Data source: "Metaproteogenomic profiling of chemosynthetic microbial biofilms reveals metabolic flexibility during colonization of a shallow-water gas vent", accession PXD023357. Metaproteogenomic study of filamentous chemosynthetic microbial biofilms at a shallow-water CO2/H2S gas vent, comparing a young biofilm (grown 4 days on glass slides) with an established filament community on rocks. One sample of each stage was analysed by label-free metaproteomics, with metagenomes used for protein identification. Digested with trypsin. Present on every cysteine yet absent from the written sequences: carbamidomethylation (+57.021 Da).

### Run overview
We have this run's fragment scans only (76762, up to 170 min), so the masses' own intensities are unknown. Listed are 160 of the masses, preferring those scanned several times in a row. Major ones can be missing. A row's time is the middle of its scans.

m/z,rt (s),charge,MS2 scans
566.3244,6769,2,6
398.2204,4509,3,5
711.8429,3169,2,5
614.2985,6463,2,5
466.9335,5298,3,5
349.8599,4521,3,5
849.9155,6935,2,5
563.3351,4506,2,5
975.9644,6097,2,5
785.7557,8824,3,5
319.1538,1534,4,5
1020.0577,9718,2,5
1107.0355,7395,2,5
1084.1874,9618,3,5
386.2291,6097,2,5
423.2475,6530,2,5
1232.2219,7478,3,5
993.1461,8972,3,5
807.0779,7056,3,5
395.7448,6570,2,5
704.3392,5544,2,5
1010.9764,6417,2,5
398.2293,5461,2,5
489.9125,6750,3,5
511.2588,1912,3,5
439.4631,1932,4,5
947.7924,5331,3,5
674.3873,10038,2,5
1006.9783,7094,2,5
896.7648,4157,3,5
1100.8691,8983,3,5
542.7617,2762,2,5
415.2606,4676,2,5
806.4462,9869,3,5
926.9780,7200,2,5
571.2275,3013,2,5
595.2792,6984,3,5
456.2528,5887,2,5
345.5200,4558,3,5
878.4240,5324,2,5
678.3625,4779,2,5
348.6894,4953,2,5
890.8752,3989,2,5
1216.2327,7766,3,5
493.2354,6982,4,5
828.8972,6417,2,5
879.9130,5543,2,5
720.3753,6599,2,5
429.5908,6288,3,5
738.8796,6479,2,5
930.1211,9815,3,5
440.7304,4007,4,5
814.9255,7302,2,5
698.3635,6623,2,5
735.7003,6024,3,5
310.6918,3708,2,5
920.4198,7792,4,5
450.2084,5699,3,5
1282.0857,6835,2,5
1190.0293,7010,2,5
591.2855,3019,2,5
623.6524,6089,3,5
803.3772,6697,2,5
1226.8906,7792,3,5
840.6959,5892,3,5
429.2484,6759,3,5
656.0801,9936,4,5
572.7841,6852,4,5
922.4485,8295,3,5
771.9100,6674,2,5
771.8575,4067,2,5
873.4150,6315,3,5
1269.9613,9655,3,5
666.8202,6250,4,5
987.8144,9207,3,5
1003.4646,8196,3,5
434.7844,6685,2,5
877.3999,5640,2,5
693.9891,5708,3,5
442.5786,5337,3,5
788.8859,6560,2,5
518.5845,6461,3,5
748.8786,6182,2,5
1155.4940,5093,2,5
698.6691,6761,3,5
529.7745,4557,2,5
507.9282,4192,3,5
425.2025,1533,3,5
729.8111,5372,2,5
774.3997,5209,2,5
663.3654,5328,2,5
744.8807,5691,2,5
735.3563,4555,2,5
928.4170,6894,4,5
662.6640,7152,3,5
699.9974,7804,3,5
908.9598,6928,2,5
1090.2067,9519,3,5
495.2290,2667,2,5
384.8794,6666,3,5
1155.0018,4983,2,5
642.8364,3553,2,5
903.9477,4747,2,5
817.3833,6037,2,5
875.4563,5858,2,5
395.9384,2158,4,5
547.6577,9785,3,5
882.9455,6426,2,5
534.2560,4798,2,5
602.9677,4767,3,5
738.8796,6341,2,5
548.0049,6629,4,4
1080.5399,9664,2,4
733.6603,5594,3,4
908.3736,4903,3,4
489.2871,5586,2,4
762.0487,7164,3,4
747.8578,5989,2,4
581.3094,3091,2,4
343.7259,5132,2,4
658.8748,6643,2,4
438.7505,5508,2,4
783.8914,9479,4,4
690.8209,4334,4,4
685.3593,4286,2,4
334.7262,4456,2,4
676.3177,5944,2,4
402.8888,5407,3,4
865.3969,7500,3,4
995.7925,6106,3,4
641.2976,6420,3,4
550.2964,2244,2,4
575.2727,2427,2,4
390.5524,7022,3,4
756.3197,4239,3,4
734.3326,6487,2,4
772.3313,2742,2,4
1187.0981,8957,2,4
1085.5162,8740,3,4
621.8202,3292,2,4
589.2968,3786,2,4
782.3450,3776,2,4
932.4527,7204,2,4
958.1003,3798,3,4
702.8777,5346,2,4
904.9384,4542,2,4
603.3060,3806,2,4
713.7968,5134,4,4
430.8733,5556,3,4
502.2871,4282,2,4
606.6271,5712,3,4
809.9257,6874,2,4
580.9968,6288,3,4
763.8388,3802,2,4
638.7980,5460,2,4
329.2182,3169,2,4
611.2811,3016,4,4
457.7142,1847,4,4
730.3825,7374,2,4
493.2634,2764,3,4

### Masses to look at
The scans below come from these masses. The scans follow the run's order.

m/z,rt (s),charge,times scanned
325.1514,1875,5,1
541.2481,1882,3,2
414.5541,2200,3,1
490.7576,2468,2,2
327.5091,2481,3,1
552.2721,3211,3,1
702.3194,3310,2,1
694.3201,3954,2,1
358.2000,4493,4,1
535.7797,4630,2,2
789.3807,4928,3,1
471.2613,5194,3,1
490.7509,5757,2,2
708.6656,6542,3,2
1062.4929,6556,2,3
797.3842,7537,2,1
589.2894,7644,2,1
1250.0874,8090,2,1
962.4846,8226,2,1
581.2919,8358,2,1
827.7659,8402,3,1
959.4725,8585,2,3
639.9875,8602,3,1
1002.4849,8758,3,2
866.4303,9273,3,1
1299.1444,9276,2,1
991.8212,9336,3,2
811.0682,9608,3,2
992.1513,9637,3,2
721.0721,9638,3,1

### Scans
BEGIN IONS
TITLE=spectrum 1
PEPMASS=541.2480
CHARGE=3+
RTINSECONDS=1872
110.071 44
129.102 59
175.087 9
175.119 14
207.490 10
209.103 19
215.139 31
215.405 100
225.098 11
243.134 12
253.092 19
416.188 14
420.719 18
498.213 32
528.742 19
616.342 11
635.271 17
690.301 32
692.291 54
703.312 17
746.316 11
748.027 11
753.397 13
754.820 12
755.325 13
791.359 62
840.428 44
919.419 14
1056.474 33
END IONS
Peaks accounted for: imm(H) 110.071; y1 175.119; internal-HA 209.103; a2 215.139; internal-DH-CO 225.098; b2 243.134; internal-DH 253.092; b7++ 416.188; y3 498.213; y8++ 528.742; y4 635.271; y11++ 690.301; y5 692.291; b6 703.312; y12-NH3++ 746.316; y12++ 754.820; y12++ isotope 755.325; y6 791.359; y7 919.419; y8 1056.474
Peptide call: IEDHAHQVGHCYR
ID confidence: 99%
Alternatives: none found

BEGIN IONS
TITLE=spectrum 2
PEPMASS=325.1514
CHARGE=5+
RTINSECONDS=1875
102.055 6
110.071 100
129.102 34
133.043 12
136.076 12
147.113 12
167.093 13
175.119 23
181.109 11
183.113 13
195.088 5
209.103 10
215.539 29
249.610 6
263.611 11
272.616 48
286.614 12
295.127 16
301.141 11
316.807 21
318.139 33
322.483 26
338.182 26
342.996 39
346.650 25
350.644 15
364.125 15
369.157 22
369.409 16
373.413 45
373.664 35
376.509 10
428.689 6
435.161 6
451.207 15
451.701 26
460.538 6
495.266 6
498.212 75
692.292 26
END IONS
The same neutral mass as scan 1, at another charge and at about the same time. Shared peaks include scan 1's y1, y3 and y5.
Peaks accounted for: imm(E) 102.055; imm(H) 110.071; imm(C(cam)) 133.043; imm(Y) 136.076; internal-GH-CO 167.093; y1 175.119; internal-HA-CO 181.109; internal-GH 195.088; internal-HA 209.103; y3++ 249.610; y4++ 318.139; y2 338.182; y5++ 346.650; y9+++ 376.509; y7-NH3++ 451.701; y11+++ 460.538; y3 498.212; y5 692.292
Peptide call: IEDHAHQVGHCYR
ID confidence: 99%
Alternatives: none found

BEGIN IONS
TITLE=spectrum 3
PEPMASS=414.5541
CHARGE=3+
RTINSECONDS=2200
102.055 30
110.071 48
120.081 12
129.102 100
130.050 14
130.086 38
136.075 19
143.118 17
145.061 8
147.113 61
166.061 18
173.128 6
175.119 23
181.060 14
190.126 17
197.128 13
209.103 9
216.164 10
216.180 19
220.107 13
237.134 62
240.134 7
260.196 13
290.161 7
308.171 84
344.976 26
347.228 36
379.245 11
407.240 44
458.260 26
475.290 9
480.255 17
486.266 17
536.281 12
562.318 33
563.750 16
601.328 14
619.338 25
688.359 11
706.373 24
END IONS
Peaks accounted for: imm(E) 102.055; imm(H) 110.071; y1-H2O 129.102; y1-NH3 130.086; internal-SG 145.061; y1 147.113; internal-HA 209.103; b2 237.134; y2 260.196; b3-H2O 290.161; b3 308.171; y3 347.228; a4 379.245; b4 407.240; y4-NH3 458.260; y4 475.290; b5 536.281; y5 562.318; y6-H2O 601.328; y6 619.338; y7-H2O 688.359; y7 706.373
Peptide call: VHAVESGSQSLK
ID confidence: 99%
Alternatives: none found

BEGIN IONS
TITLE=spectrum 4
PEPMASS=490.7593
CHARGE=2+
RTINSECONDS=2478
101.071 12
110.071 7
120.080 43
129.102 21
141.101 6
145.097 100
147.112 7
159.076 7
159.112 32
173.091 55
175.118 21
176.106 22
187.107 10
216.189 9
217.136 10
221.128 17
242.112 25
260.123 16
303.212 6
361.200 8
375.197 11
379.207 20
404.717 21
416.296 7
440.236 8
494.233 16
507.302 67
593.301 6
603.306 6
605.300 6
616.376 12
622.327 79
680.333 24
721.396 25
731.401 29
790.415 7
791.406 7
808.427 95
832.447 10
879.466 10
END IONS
Peaks accounted for: imm(F) 120.080; y1-H2O 129.102; a2 145.097; y1 147.112; internal-AS 159.076; internal-SV-CO 159.112; b2 173.091; internal-SV 187.107; b3-H2O 242.112; b3 260.123; y2 303.212; y6++ 361.200; y7++ 404.717; y8++ 440.236; y4 507.302; y5-NH3 605.300; y5 622.327; y6 721.396; y7-H2O 790.415; y7-NH3 791.406; y7 808.427; y8 879.466
Peptide call: TASVDGFRK
ID confidence: 90%
Alternatives: none found

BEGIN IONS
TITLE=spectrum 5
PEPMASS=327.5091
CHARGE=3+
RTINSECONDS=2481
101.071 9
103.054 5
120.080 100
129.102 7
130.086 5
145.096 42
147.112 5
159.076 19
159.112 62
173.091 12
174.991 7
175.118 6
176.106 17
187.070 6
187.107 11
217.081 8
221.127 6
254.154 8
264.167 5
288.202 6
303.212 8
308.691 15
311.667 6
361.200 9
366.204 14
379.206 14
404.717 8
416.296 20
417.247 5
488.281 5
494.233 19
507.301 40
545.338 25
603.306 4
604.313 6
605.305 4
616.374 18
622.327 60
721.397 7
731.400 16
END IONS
Same neutral mass as scan 4, at another charge and at about the same time. Recurring here: scan 4's b2, y1, y2, y4, y5, y6, y6++ and y7++.
Peaks accounted for: imm(F) 120.080; y1-H2O 129.102; y1-NH3 130.086; a2 145.096; y1 147.112; internal-AS 159.076; internal-SV-CO 159.112; b2 173.091; internal-SV 187.107; y4++ 254.154; y2 303.212; y5++ 311.667; y6++ 361.200; y7++ 404.717; y4 507.301; y5-H2O 604.313; y5-NH3 605.305; y5 622.327; y6 721.397
Peptide call: TASVDGFRK
ID confidence: 99%
Alternatives: none found

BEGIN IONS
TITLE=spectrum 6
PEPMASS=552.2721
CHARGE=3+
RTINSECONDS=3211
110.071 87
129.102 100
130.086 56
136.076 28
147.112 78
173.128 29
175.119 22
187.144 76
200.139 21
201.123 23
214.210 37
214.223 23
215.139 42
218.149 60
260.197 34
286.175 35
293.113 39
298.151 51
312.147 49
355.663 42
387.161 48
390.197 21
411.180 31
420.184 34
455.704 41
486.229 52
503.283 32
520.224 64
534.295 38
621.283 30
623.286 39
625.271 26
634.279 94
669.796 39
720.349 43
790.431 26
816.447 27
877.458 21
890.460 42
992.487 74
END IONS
Peaks accounted for: imm(H) 110.071; y1-H2O 129.102; y1-NH3 130.086; y1 147.112; y2-H2O 200.139; y2-NH3 201.123; y2 218.149; b5++ 312.147; b6++ 355.663; b3 387.161; b7-H2O++ 411.180; b7++ 420.184; b8++ 455.704; b4 486.229; y5 503.283; b9++ 520.224; b5 623.286; b11-H2O++ 625.271; b11++ 634.279; b12++ 669.796; y8 816.447
Peptide call: DRDVHSEAELDAVAK
ID confidence: 99%
Alternatives: none found

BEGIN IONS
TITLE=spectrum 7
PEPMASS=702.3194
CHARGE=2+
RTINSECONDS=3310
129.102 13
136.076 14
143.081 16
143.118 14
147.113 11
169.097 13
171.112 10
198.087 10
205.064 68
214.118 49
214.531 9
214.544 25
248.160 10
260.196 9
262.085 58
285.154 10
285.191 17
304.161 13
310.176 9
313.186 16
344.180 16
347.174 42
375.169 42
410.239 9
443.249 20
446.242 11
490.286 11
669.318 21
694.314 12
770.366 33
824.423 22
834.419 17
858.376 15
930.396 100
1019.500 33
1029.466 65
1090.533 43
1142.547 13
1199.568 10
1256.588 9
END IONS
Peaks accounted for: y1-H2O 129.102; imm(Y) 136.076; internal-GL-CO 143.118; y1 147.113; internal-GL 171.112; b3-CH4SO 198.087; b2 205.064; b3 262.085; y2 310.176; a4 347.174; b4 375.169; b5-CH4SO 410.239; y6 669.318; y7 770.366; y8 930.396; y9 1029.466; y10 1142.547; y11 1199.568; y12 1256.588
Peptide call: M[Oxidation]GGLVCTSSNAYK
ID confidence: 99%
Alternatives: none found

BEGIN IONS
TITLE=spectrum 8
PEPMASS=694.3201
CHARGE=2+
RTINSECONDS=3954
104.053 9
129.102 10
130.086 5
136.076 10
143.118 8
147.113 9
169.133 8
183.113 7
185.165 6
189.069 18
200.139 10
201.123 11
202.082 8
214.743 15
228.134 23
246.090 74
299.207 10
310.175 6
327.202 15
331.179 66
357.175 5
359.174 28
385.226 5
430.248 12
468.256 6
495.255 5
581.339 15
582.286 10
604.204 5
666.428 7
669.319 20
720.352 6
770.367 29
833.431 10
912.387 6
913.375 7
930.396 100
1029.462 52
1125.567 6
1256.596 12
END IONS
Against scan 7, the neutral mass is about 16.00 Da lighter. Shared peaks include scan 7's y1, y2, y6, y7, y8, y9 and y12. Shifted by that mass: scan 7's b2 to 189.069, b3 to 246.090, b4 to 359.174.
Peaks accounted for: imm(M) 104.053; y1-H2O 129.102; y1-NH3 130.086; imm(Y) 136.076; y1 147.113; b2 189.069; internal-SN 202.082; internal-GGL 228.134; b3 246.090; y2 310.175; internal-GGLV 327.202; a4 331.179; b4 359.174; y4 495.255; y5 582.286; y6 669.319; y7 770.367; y8-H2O 912.387; y8-NH3 913.375; y8 930.396; y9 1029.462; y12 1256.596
Peptide call: MGGLVCTSSNAYK
ID confidence: 99%
Alternatives: none found

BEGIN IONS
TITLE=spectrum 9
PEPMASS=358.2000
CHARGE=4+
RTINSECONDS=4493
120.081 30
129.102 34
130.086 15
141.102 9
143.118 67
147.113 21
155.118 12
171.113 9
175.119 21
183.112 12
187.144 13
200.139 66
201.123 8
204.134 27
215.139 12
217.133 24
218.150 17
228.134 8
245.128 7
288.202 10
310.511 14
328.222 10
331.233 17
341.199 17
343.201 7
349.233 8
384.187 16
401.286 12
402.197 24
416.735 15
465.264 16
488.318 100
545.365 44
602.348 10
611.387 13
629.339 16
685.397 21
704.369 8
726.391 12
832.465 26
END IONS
Peaks accounted for: imm(F) 120.081; y1-H2O 129.102; y1-NH3 130.086; y1 147.113; y2 204.134; y8+++ 310.511; y6++ 343.201; b4-H2O 384.187; b4 402.197; y7++ 416.735; y8++ 465.264; y6 685.397; internal-PFLRPD 726.391; y7 832.465
Peptide call: KN[Deamidated]GTVPFLRPDGK
ID confidence: 95%
Alternatives: none found

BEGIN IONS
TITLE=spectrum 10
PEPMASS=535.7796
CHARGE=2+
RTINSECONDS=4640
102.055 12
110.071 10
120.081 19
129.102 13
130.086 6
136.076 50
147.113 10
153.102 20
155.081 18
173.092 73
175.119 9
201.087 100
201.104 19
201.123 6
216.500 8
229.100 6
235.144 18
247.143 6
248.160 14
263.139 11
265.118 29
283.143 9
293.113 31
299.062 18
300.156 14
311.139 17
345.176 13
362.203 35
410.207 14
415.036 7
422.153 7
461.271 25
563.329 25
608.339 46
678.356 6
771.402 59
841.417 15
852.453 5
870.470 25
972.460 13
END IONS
Peaks accounted for: imm(E) 102.055; imm(F) 120.081; y1-H2O 129.102; y1-NH3 130.086; imm(Y) 136.076; y1 147.113; a2 173.092; b2 201.087; internal-VY-CO 235.144; internal-FV 247.143; y2 248.160; internal-VY 263.139; internal-YF-CO 283.143; b3 300.156; internal-YF 311.139; y3-NH3 345.176; y3 362.203; internal-VYF 410.207; y4 461.271; y5 608.339; y6 771.402; y7-H2O 852.453; y7 870.470
Peptide call: AEVYFVNTK
ID confidence: 99%
Alternatives: none found

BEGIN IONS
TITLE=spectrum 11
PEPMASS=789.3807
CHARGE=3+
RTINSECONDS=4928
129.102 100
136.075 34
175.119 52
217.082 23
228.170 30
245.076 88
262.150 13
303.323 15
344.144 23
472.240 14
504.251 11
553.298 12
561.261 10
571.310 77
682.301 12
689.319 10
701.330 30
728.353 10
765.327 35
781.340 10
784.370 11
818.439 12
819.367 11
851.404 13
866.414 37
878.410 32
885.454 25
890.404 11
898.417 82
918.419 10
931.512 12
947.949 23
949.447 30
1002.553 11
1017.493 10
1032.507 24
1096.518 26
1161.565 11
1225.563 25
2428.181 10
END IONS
Peaks accounted for: no ion series assigned
Peptide call: unknown

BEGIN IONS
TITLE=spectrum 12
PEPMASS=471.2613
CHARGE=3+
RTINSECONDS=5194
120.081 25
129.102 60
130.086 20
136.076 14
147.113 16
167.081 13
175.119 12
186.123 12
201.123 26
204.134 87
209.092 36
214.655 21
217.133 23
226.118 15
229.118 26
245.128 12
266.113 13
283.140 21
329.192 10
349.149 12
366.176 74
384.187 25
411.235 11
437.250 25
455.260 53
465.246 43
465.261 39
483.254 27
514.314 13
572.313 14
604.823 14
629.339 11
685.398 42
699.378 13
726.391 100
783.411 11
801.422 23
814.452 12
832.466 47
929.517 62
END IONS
Against scan 9, the neutral mass is about 18.01 Da lighter. Recurring here: scan 9's y1, y2, y6, y7 and y8++. Moved by the same mass: scan 9's b4 to 384.187.
Peaks accounted for: imm(F) 120.081; y1-H2O 129.102; y1-NH3 130.086; y1 147.113; y2-H2O 186.123; internal-TV 201.123; y2 204.134; b2-NH3 209.092; internal-PF-CO 217.133; b2 226.118; internal-PF 245.128; b3-NH3 266.113; b3 283.140; b4-H2O 366.176; b4 384.187; a5 455.260; b5-H2O 465.246; y8++ 465.261; b5 483.254; internal-PFLR 514.314; y5 572.313; b11++ 604.823; y6 685.398; internal-PFLRPD 726.391; y7-H2O 814.452; y7 832.466; y8 929.517
Peptide call: KN[Ammonia-loss]GTVPFLRPDGK
ID confidence: 75%
Alternatives: none found

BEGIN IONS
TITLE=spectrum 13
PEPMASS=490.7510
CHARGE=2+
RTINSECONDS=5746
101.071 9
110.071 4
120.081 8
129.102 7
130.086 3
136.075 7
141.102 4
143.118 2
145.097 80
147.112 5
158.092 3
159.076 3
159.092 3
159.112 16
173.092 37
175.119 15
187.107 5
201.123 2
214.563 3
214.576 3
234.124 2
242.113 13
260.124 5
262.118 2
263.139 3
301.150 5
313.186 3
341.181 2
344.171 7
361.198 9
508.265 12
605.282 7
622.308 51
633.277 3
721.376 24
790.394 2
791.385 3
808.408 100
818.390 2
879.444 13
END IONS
Peaks accounted for: imm(F) 120.081; a2 145.097; y1-NH3 158.092; internal-AS 159.076; imm(W) 159.092; internal-SV-CO 159.112; b2 173.092; y1 175.119; internal-SV 187.107; internal-NF-CO 234.124; b3-H2O 242.113; b3 260.124; internal-NF 262.118; internal-SVN 301.150; b4-H2O 341.181; y2-NH3 344.171; y2 361.198; y3 508.265; y4-NH3 605.282; y4 622.308; y5 721.376; y6-H2O 790.394; y6-NH3 791.385; y6 808.408; y7 879.444
Peptide call: TASVNFWR
ID confidence: 99%
Alternatives: none found

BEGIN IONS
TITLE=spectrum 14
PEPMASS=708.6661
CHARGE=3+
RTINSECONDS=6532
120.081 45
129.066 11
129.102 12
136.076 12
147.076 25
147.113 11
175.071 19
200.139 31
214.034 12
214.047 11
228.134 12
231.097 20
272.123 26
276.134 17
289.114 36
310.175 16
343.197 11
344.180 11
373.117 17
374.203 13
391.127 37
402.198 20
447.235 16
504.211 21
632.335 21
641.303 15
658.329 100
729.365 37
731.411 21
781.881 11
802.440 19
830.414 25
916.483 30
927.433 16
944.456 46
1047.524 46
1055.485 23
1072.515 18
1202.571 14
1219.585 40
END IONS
Peaks accounted for: imm(F) 120.081; y1-H2O 129.102; imm(Y) 136.076; a2 147.076; y1 147.113; b2 175.071; internal-NL-CO 200.139; internal-NL 228.134; internal-TE 231.097; internal-FQ 276.134; b3 289.114; y2 310.175; internal-TEI 344.180; internal-CTE-H2O 373.117; a4 374.203; internal-CTE 391.127; b4 402.198; y3 447.235; internal-LCTE 504.211; y5-NH3 641.303; y5 658.329; y6 729.365; y13++ 781.881; y7 830.414; y8-NH3 927.433; y8 944.456; y9-NH3 1055.485; y9 1072.515; y10 1219.585
Peptide call: SSNLCTEIFQNTAPNHYK
ID confidence: 99%
Alternatives: none found

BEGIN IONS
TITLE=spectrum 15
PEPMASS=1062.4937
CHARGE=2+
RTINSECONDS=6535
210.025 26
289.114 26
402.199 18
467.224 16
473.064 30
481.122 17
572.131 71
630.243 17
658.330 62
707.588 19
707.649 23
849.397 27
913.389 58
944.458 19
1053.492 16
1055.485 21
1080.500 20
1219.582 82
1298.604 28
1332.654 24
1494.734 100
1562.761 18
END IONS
Same neutral mass as scan 14, in a different charge state and at about the same time. Recurring here: scan 14's b3, b4, y5, y8 and y10.
Peaks accounted for: b3 289.114; b4 402.199; y5 658.330; y8 944.458; precursor-H2O++ 1053.492; y9-NH3 1055.485; y10 1219.582; y13 1562.761
Peptide call: SSNLCTEIFQNTAPNHYK
ID confidence: 90%
Alternatives: none found

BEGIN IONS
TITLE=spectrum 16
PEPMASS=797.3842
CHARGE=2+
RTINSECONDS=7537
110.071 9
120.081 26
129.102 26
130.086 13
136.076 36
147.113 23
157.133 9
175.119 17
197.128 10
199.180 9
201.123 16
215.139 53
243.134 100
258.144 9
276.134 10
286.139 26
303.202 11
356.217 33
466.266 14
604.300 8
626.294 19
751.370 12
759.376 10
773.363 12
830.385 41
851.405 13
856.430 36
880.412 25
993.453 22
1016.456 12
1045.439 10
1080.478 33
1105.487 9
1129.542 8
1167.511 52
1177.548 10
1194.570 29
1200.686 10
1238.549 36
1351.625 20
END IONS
Peaks accounted for: imm(F) 120.081; y1-H2O 129.102; y1-NH3 130.086; imm(Y) 136.076; y1 147.113; a2 215.139; b2 243.134; y3 303.202; b3 356.217; y4 466.266; y5 626.294; y6 773.363; y7 830.385; y8 993.453; y9 1080.478; y10 1167.511; y11 1238.549; y12 1351.625
Peptide call: IELASSYGFCYGVK
ID confidence: 99%
Alternatives: none found

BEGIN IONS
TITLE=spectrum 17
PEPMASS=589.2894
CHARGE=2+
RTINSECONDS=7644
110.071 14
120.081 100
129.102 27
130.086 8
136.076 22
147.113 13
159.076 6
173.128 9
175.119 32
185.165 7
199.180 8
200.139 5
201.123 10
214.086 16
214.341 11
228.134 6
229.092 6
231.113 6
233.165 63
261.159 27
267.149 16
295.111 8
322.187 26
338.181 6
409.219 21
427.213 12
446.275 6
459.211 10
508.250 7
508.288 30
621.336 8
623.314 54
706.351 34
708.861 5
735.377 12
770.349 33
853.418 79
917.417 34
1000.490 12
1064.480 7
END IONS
Peaks accounted for: imm(F) 120.081; imm(Y) 136.076; y1 175.119; a2 233.165; b2 261.159; internal-FM[Oxidation] 295.111; y2 338.181; y3 409.219; y7-CH4SO++ 427.213; y7++ 459.211; y4 508.288; y5 623.314; y6-CH4SO 706.351; y6 770.349; y7-CH4SO 853.418; y7 917.417; y8-CH4SO 1000.490; y8 1064.480
Peptide call: LFFM[Oxidation]DVAYR
ID confidence: 99%
Alternatives: none found

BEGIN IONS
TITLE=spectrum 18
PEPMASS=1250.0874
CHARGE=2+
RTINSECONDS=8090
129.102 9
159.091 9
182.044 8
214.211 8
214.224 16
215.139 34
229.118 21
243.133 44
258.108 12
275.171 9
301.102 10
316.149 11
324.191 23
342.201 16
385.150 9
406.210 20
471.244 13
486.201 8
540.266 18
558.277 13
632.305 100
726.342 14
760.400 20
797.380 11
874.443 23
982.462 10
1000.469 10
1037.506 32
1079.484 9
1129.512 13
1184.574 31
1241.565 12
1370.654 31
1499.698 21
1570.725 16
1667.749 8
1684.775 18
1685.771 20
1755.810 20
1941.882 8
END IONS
Peaks accounted for: y1-H2O 129.102; imm(W) 159.091; a2 215.139; internal-VT[Formyl] 229.118; b2 243.133; y2 275.171; internal-VT[Formyl]S 316.149; b3-H2O 324.191; b3 342.201; y3 406.210; b4 471.244; internal-PEMQ 486.201; b5-H2O 540.266; b5 558.277; y5 632.305; b6-H2O 726.342; y6 760.400; b7-H2O 797.380; y7 874.443; b9-H2O 982.462; b9 1000.469; y8 1037.506; y17++ 1079.484; b10 1129.512; y9 1184.574; precursor-NH3++ 1241.565; y10 1370.654; y11 1499.698; y12 1570.725; y13-NH3 1667.749; y13 1684.775; y13 isotope 1685.771; y14 1755.810; y15 1941.882
Peptide call: EIVT[Formyl]SWANAEWFYNKPEMQK
ID confidence: 80%
Alternatives: EIVTS[Formyl]WANAEWFYNKPEMQK, 10%

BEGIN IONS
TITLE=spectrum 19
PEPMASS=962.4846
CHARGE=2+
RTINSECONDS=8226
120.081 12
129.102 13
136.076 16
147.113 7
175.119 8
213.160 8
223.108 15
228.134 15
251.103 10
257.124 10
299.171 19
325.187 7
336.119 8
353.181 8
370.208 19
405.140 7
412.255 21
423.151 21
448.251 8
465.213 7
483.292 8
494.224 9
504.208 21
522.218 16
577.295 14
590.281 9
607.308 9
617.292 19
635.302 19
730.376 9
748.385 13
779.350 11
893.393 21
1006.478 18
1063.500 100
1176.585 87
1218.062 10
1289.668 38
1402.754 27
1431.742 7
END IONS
Peaks accounted for: imm(Y) 136.076; y1 175.119; internal-VL 213.160; a2 223.108; internal-LN 228.134; b2 251.103; internal-YGD 336.119; b4-H2O 405.140; b4 423.151; y4 448.251; a5 494.224; b5-H2O 504.208; b5 522.218; y5 577.295; a6 607.308; b6-H2O 617.292; b6 635.302; b7-H2O 730.376; b7 748.385; y7 779.350; y8 893.393; y9 1006.478; y10 1063.500; y11 1176.585; y12 1289.668; y13 1402.754
Peptide call: SYGDVLILGLNSDESVSR
ID confidence: 99%
Alternatives: none found

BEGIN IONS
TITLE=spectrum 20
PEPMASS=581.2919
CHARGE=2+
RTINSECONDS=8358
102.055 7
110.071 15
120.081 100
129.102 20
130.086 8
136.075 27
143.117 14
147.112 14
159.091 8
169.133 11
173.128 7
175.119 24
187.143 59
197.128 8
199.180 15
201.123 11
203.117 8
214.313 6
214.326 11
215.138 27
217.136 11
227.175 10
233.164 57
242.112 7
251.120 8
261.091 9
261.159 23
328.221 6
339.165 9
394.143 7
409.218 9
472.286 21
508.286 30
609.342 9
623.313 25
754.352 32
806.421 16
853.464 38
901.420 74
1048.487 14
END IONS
Relative to scan 17, the neutral mass is about 15.99 Da lighter. The peaks in common include that scan's b2, y1, y3, y4 and y5. Shifted by that mass: that scan's y6 to 754.352, y7 to 901.420, y8 to 1048.487.
Peaks accounted for: imm(F) 120.081; imm(Y) 136.075; y1 175.119; a2 233.164; b2 261.159; internal-FMD 394.143; y3 409.218; y4 508.286; y5 623.313; y6 754.352; y7 901.420; y8 1048.487
Peptide call: LFFMDVAYR
ID confidence: 99%
Alternatives: none found

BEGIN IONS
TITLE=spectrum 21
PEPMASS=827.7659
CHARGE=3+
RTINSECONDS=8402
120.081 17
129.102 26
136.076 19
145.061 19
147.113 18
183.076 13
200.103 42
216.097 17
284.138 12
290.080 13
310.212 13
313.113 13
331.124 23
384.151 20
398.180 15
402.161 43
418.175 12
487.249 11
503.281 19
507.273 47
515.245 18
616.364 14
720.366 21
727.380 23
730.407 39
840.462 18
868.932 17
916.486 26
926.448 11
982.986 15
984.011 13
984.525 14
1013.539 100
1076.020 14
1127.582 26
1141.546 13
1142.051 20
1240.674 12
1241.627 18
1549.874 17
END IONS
Peaks accounted for: y1-H2O 129.102; b2 145.061; y1 147.113; b3 216.097; internal-PW 284.138; internal-CE 290.080; internal-PLV 310.212; b4-H2O 313.113; b4 331.124; b5-H2O 384.151; internal-NPW 398.180; b5 402.161; internal-CEK 418.175; a6 487.249; y4 503.281; y8++ 507.273; b6 515.245; y5 616.364; y6 730.407; y7 916.486; y8 1013.539; y9 1127.582; y10 1240.674; b12 1241.627; y13 1549.874
Peptide call: SGADAICEKPLVLNPWNIDQLK
ID confidence: 99%
Alternatives: none found

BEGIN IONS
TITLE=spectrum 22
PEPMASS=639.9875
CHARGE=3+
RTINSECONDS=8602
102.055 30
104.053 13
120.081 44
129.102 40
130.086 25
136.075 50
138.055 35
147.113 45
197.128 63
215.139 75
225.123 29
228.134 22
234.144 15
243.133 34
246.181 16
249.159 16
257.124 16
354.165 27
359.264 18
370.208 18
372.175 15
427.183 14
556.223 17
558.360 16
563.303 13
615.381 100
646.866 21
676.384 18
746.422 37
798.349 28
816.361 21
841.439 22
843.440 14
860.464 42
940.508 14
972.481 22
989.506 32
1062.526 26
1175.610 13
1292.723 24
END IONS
Peaks accounted for: a1 102.055; imm(M) 104.053; y1-H2O 129.102; y1-NH3 130.086; y1 147.113; a2 215.139; b2-H2O 225.123; b2 243.133; y2 246.181; internal-GAQ 257.124; b3-H2O 354.165; y3 359.264; internal-GAQL 370.208; b3 372.175; y5 558.360; y6 615.381; y7 746.422; b7-H2O 798.349; b7 816.361; y8-NH3 843.440; y8 860.464; y9-NH3 972.481; y9 989.506
Peptide call: EIELS[Formyl]DTLENMGAQLVK
ID confidence: 45%
Alternatives: EIELSDT[Formyl]LENMGAQLVK, 40%

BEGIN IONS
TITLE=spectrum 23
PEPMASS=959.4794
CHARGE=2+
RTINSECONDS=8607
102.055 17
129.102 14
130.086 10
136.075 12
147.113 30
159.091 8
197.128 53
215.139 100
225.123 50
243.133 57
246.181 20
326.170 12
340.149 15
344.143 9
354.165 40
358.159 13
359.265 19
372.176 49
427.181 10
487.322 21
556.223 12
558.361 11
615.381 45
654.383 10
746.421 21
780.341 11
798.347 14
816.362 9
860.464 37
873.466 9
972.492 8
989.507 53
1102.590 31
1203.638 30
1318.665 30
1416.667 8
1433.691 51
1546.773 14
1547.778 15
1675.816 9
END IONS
Peaks accounted for: a1 102.055; y1-H2O 129.102; y1-NH3 130.086; y1 147.113; a2 215.139; b2-H2O 225.123; b2 243.133; y2 246.181; internal-ELS[Formyl]-H2O 340.149; internal-LS[Formyl]D 344.143; b3-H2O 354.165; internal-ELS[Formyl] 358.159; y3 359.265; b3 372.176; y4 487.322; y5 558.361; y6 615.381; y7 746.421; b7-H2O 798.347; b7 816.362; y8 860.464; y9 989.507; y10 1102.590; y11 1203.638; y12 1318.665; y13-NH3 1416.667; y13 1433.691; y14 1546.773; y14 isotope 1547.778; y15 1675.816
Peptide call: EIELS[Formyl]DTLENMGAQLVK
ID confidence: 90%
Alternatives: none found

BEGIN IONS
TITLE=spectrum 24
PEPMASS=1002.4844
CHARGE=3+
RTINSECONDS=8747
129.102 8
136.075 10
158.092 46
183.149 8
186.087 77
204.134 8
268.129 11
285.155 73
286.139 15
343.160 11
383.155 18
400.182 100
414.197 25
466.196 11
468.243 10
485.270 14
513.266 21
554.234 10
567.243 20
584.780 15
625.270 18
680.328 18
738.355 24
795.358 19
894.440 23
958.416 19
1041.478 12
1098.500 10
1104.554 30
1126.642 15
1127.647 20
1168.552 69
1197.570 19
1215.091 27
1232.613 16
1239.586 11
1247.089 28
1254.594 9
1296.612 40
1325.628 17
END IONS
Peaks accounted for: y1-H2O 129.102; imm(Y) 136.075; a2 158.092; b2 186.087; y2 204.134; b3-NH3 268.129; b3 285.155; internal-AVD 286.139; b4-NH3 383.155; b4 400.182; y4 466.196; a5 485.270; b5 513.266; internal-PGFDH 554.234; y5 567.243; y10++ 584.780; internal-PGFDHA 625.270; y6 680.328; y7 795.358; y8 958.416; y10-CH4SO 1104.554; y10 1168.552; y24-CH4SO++ 1215.091; b12-H2O 1232.613; y11 1239.586; y24++ 1247.089; y12 1296.612
Peptide call: NAVDIPGFDHALGVM[Oxidation]GVGAPLYDLTM[Oxidation]DGK
ID confidence: 90%
Alternatives: none found

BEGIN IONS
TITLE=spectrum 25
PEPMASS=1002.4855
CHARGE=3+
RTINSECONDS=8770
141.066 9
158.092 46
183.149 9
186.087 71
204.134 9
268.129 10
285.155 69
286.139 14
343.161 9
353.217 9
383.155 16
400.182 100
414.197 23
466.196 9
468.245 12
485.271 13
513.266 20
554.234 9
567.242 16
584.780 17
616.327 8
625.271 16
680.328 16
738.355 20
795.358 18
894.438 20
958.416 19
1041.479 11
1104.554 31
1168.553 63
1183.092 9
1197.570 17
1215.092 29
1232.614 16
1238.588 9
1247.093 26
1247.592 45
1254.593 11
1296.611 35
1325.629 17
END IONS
Same precursor as scan 24 and at about the same time. The peaks in common include scan 24's y5, y6, y7, y8, y10, y10++, y12 and y24++.
Peaks accounted for: a2 158.092; b2 186.087; y2 204.134; b3-NH3 268.129; b3 285.155; internal-AVD 286.139; b4-NH3 383.155; b4 400.182; y4 466.196; a5 485.271; b5 513.266; internal-PGFDH 554.234; y5 567.242; y10++ 584.780; y6-CH4SO 616.327; internal-PGFDHA 625.271; y6 680.328; y7 795.358; y8 958.416; y10-CH4SO 1104.554; y10 1168.553; y24-CH4SO++ 1215.092; b12-H2O 1232.614; y24-NH3++ 1238.588; y24++ 1247.093; y24++ isotope 1247.592; y12 1296.611
Peptide call: NAVDIPGFDHALGVM[Oxidation]GVGAPLYDLTM[Oxidation]DGK
ID confidence: 90%
Alternatives: none found

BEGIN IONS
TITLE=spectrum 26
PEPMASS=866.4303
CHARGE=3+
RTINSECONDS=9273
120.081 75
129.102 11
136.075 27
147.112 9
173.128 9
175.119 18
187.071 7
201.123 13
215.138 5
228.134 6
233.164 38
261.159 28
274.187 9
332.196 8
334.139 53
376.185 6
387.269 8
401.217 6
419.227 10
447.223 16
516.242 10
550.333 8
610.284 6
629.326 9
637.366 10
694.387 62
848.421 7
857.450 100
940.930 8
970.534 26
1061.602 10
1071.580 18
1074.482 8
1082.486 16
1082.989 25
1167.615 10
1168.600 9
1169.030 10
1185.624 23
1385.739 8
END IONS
Peaks accounted for: no ion series assigned
Peptide call: unassigned

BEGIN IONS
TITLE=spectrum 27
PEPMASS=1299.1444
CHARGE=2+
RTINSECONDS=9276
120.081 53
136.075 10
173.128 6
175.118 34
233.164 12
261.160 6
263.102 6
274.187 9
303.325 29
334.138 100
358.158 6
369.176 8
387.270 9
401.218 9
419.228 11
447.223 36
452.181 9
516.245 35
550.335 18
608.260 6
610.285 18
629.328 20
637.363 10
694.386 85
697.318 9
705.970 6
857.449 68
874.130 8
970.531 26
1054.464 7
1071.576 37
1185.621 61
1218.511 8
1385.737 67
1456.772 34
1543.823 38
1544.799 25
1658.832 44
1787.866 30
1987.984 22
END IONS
Peaks accounted for: no ion series assigned
Peptide call: no confident match

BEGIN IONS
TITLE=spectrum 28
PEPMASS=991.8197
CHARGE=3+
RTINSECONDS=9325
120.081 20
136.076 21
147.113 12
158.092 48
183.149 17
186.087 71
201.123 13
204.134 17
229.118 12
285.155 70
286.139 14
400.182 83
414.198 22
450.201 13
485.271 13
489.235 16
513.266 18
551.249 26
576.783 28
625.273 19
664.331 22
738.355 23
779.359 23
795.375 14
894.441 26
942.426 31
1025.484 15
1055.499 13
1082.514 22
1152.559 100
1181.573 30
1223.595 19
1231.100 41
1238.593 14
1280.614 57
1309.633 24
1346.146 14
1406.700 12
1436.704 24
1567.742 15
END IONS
Relative to scan 24, this peptide measures about 31.99 Da lighter. The peaks in common include that scan's b2, b3, b4, b5 and y2. Moved by the same mass, divided by the ion's charge: scan 24's y24++ to 1231.100.
Peaks accounted for: imm(F) 120.081; imm(Y) 136.076; y1 147.113; a2 158.092; b2 186.087; internal-DI-CO 201.123; y2 204.134; internal-DI 229.118; b3 285.155; internal-AVD 286.139; b4 400.182; y4 450.201; a5 485.271; internal-PLYD 489.235; b5 513.266; y5 551.249; y10++ 576.783; internal-PGFDHA 625.273; y6 664.331; y7 779.359; y8 942.426; y9 1055.499; y10 1152.559; y11 1223.595; y24++ 1231.100; y12 1280.614; b14 1406.700; y14 1436.704; y15 1567.742
Peptide call: NAVDIPGFDHALGVMGVGAPLYDLTMDGK
ID confidence: 99%
Alternatives: none found

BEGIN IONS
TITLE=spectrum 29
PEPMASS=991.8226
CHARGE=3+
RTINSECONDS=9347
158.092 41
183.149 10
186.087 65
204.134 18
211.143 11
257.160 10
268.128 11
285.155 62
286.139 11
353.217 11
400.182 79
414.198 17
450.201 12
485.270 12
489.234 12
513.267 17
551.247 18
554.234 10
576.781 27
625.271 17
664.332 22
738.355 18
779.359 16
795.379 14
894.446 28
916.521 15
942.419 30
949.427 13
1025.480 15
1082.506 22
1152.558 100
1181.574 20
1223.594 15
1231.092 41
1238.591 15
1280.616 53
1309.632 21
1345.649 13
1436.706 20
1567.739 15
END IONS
Same precursor as scan 28 and at about the same time. The peaks in common include scan 28's y8, y10, y10++, y11, y12, y14, y15 and y24++.
Peaks accounted for: a2 158.092; internal-IP-CO 183.149; b2 186.087; y2 204.134; internal-IP 211.143; a3 257.160; b3-NH3 268.128; b3 285.155; internal-AVD 286.139; b4 400.182; y4 450.201; a5 485.270; internal-PLYD 489.234; b5 513.267; y5 551.247; internal-PGFDH 554.234; y10++ 576.781; internal-PGFDHA 625.271; y6 664.332; y7 779.359; y8 942.419; y10 1152.558; y11 1223.594; y24++ 1231.092; y12 1280.616; y14 1436.706; y15 1567.739
Peptide call: NAVDIPGFDHALGVMGVGAPLYDLTMDGK
ID confidence: 99%
Alternatives: none found

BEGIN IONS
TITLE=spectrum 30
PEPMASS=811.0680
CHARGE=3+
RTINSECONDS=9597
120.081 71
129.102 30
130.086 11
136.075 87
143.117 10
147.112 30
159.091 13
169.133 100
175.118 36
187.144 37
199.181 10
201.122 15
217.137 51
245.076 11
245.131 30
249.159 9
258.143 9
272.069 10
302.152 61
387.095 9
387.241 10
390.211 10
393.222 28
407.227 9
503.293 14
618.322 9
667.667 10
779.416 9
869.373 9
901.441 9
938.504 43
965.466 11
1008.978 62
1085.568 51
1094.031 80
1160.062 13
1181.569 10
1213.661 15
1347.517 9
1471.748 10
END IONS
Peaks accounted for: imm(F) 120.081; y1 175.118; internal-IS 201.122; a2 217.137; b2 245.131; internal-EK 258.143; b3 302.152; y3 393.222; y8 938.504; y16++ 965.466; y17++ 1008.978; y9 1085.568; y19++ 1094.031; y10 1213.661; y12 1471.748
Peptide call: LMGISEEEAQ[Deamidated]EKFGFLLDAFR
ID confidence: 95%
Alternatives: none found

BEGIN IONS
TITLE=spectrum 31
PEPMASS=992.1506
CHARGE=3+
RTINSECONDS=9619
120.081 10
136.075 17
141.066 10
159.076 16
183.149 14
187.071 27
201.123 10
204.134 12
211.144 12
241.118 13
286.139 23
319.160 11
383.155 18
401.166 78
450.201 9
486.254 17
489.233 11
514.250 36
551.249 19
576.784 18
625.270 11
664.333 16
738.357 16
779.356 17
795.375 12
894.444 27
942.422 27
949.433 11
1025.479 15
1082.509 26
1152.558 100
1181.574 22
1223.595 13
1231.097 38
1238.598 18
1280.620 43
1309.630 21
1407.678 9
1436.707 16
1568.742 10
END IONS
Against scan 29, this peptide measures about 0.98 Da heavier. Shared peaks include scan 29's y7, y8, y10, y10++, y11, y12, y14 and y24++. Shifted by that mass: that scan's b2 to 187.071, b3 to 286.139, b4 to 401.166, b5 to 514.250.
Peaks accounted for: imm(F) 120.081; imm(Y) 136.075; a2 159.076; internal-IP-CO 183.149; b2 187.071; y2 204.134; internal-IP 211.144; b3 286.139; y3 319.160; b4-H2O 383.155; b4 401.166; y4 450.201; a5 486.254; internal-PLYD 489.233; b5 514.250; y5 551.249; y10++ 576.784; internal-PGFDHA 625.270; y6 664.333; y7 779.356; y8 942.422; y10 1152.558; y11 1223.595; y24++ 1231.097; y12 1280.620; b14 1407.678; y14 1436.707
Peptide call: N[Deamidated]AVDIPGFDHALGVMGVGAPLYDLTMDGK
ID confidence: 98%
Alternatives: none found

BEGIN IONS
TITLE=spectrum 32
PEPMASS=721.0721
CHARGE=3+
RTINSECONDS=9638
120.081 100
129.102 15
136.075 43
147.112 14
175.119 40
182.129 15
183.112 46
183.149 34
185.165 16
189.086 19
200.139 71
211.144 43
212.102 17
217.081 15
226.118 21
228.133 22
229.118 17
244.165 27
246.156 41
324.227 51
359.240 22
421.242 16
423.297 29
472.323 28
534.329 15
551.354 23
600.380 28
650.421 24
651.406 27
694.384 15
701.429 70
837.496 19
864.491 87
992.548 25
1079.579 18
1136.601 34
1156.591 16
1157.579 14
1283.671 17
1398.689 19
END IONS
Peaks accounted for: imm(F) 120.081; imm(Y) 136.075; y1 175.119; internal-PI-CO 183.149; a2 200.139; internal-PI 211.144; b2 228.133; internal-LD 229.118; y2 246.156; internal-PIL 324.227; y3 359.240; b4-NH3 421.242; internal-VPIL 423.297; y4 472.323; b5-NH3 534.329; b5 551.354; y5 600.380; b6 650.421; internal-PILVLD 651.406; y6 701.429; y7 864.491; y8 992.548; y9 1079.579; y10 1136.601; y11 1283.671; y12 1398.689
Peptide call: QVPILVLDFGSQYTQLIAR
ID confidence: 99%
Alternatives: none found

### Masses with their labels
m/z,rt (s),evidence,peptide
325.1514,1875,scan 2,IEDHAHQVGHCYR
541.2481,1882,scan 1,IEDHAHQVGHCYR
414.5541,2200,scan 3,VHAVESGSQSLK
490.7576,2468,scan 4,TASVDGFRK
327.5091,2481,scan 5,TASVDGFRK
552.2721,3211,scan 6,DRDVHSEAELDAVAK
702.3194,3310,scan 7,M[Oxidation]GGLVCTSSNAYK
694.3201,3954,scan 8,MGGLVCTSSNAYK
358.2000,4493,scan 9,KN[Deamidated]GTVPFLRPDGK
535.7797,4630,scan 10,AEVYFVNTK
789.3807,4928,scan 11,unassigned
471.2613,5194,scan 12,KN[Ammonia-loss]GTVPFLRPDGK (uncertain)
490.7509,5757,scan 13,TASVNFWR
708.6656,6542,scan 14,SSNLCTEIFQNTAPNHYK
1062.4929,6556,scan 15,SSNLCTEIFQNTAPNHYK
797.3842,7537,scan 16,IELASSYGFCYGVK
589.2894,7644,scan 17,LFFM[Oxidation]DVAYR
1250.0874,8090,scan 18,EIVT[Formyl]SWANAEWFYNKPEMQK (site uncertain)
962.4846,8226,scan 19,SYGDVLILGLNSDESVSR
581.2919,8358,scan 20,LFFMDVAYR
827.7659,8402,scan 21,SGADAICEKPLVLNPWNIDQLK
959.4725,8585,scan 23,EIELS[Formyl]DTLENMGAQLVK
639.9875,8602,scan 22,EIELS[Formyl]DTLENMGAQLVK (site uncertain)
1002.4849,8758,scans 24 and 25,NAVDIPGFDHALGVM[Oxidation]GVGAPLYDLTM[Oxidation]DGK
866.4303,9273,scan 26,unassigned
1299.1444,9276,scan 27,unassigned
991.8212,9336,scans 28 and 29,NAVDIPGFDHALGVMGVGAPLYDLTMDGK
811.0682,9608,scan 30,LMGISEEEAQ[Deamidated]EKFGFLLDAFR
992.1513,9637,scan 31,N[Deamidated]AVDIPGFDHALGVMGVGAPLYDLTMDGK
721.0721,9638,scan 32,QVPILVLDFGSQYTQLIAR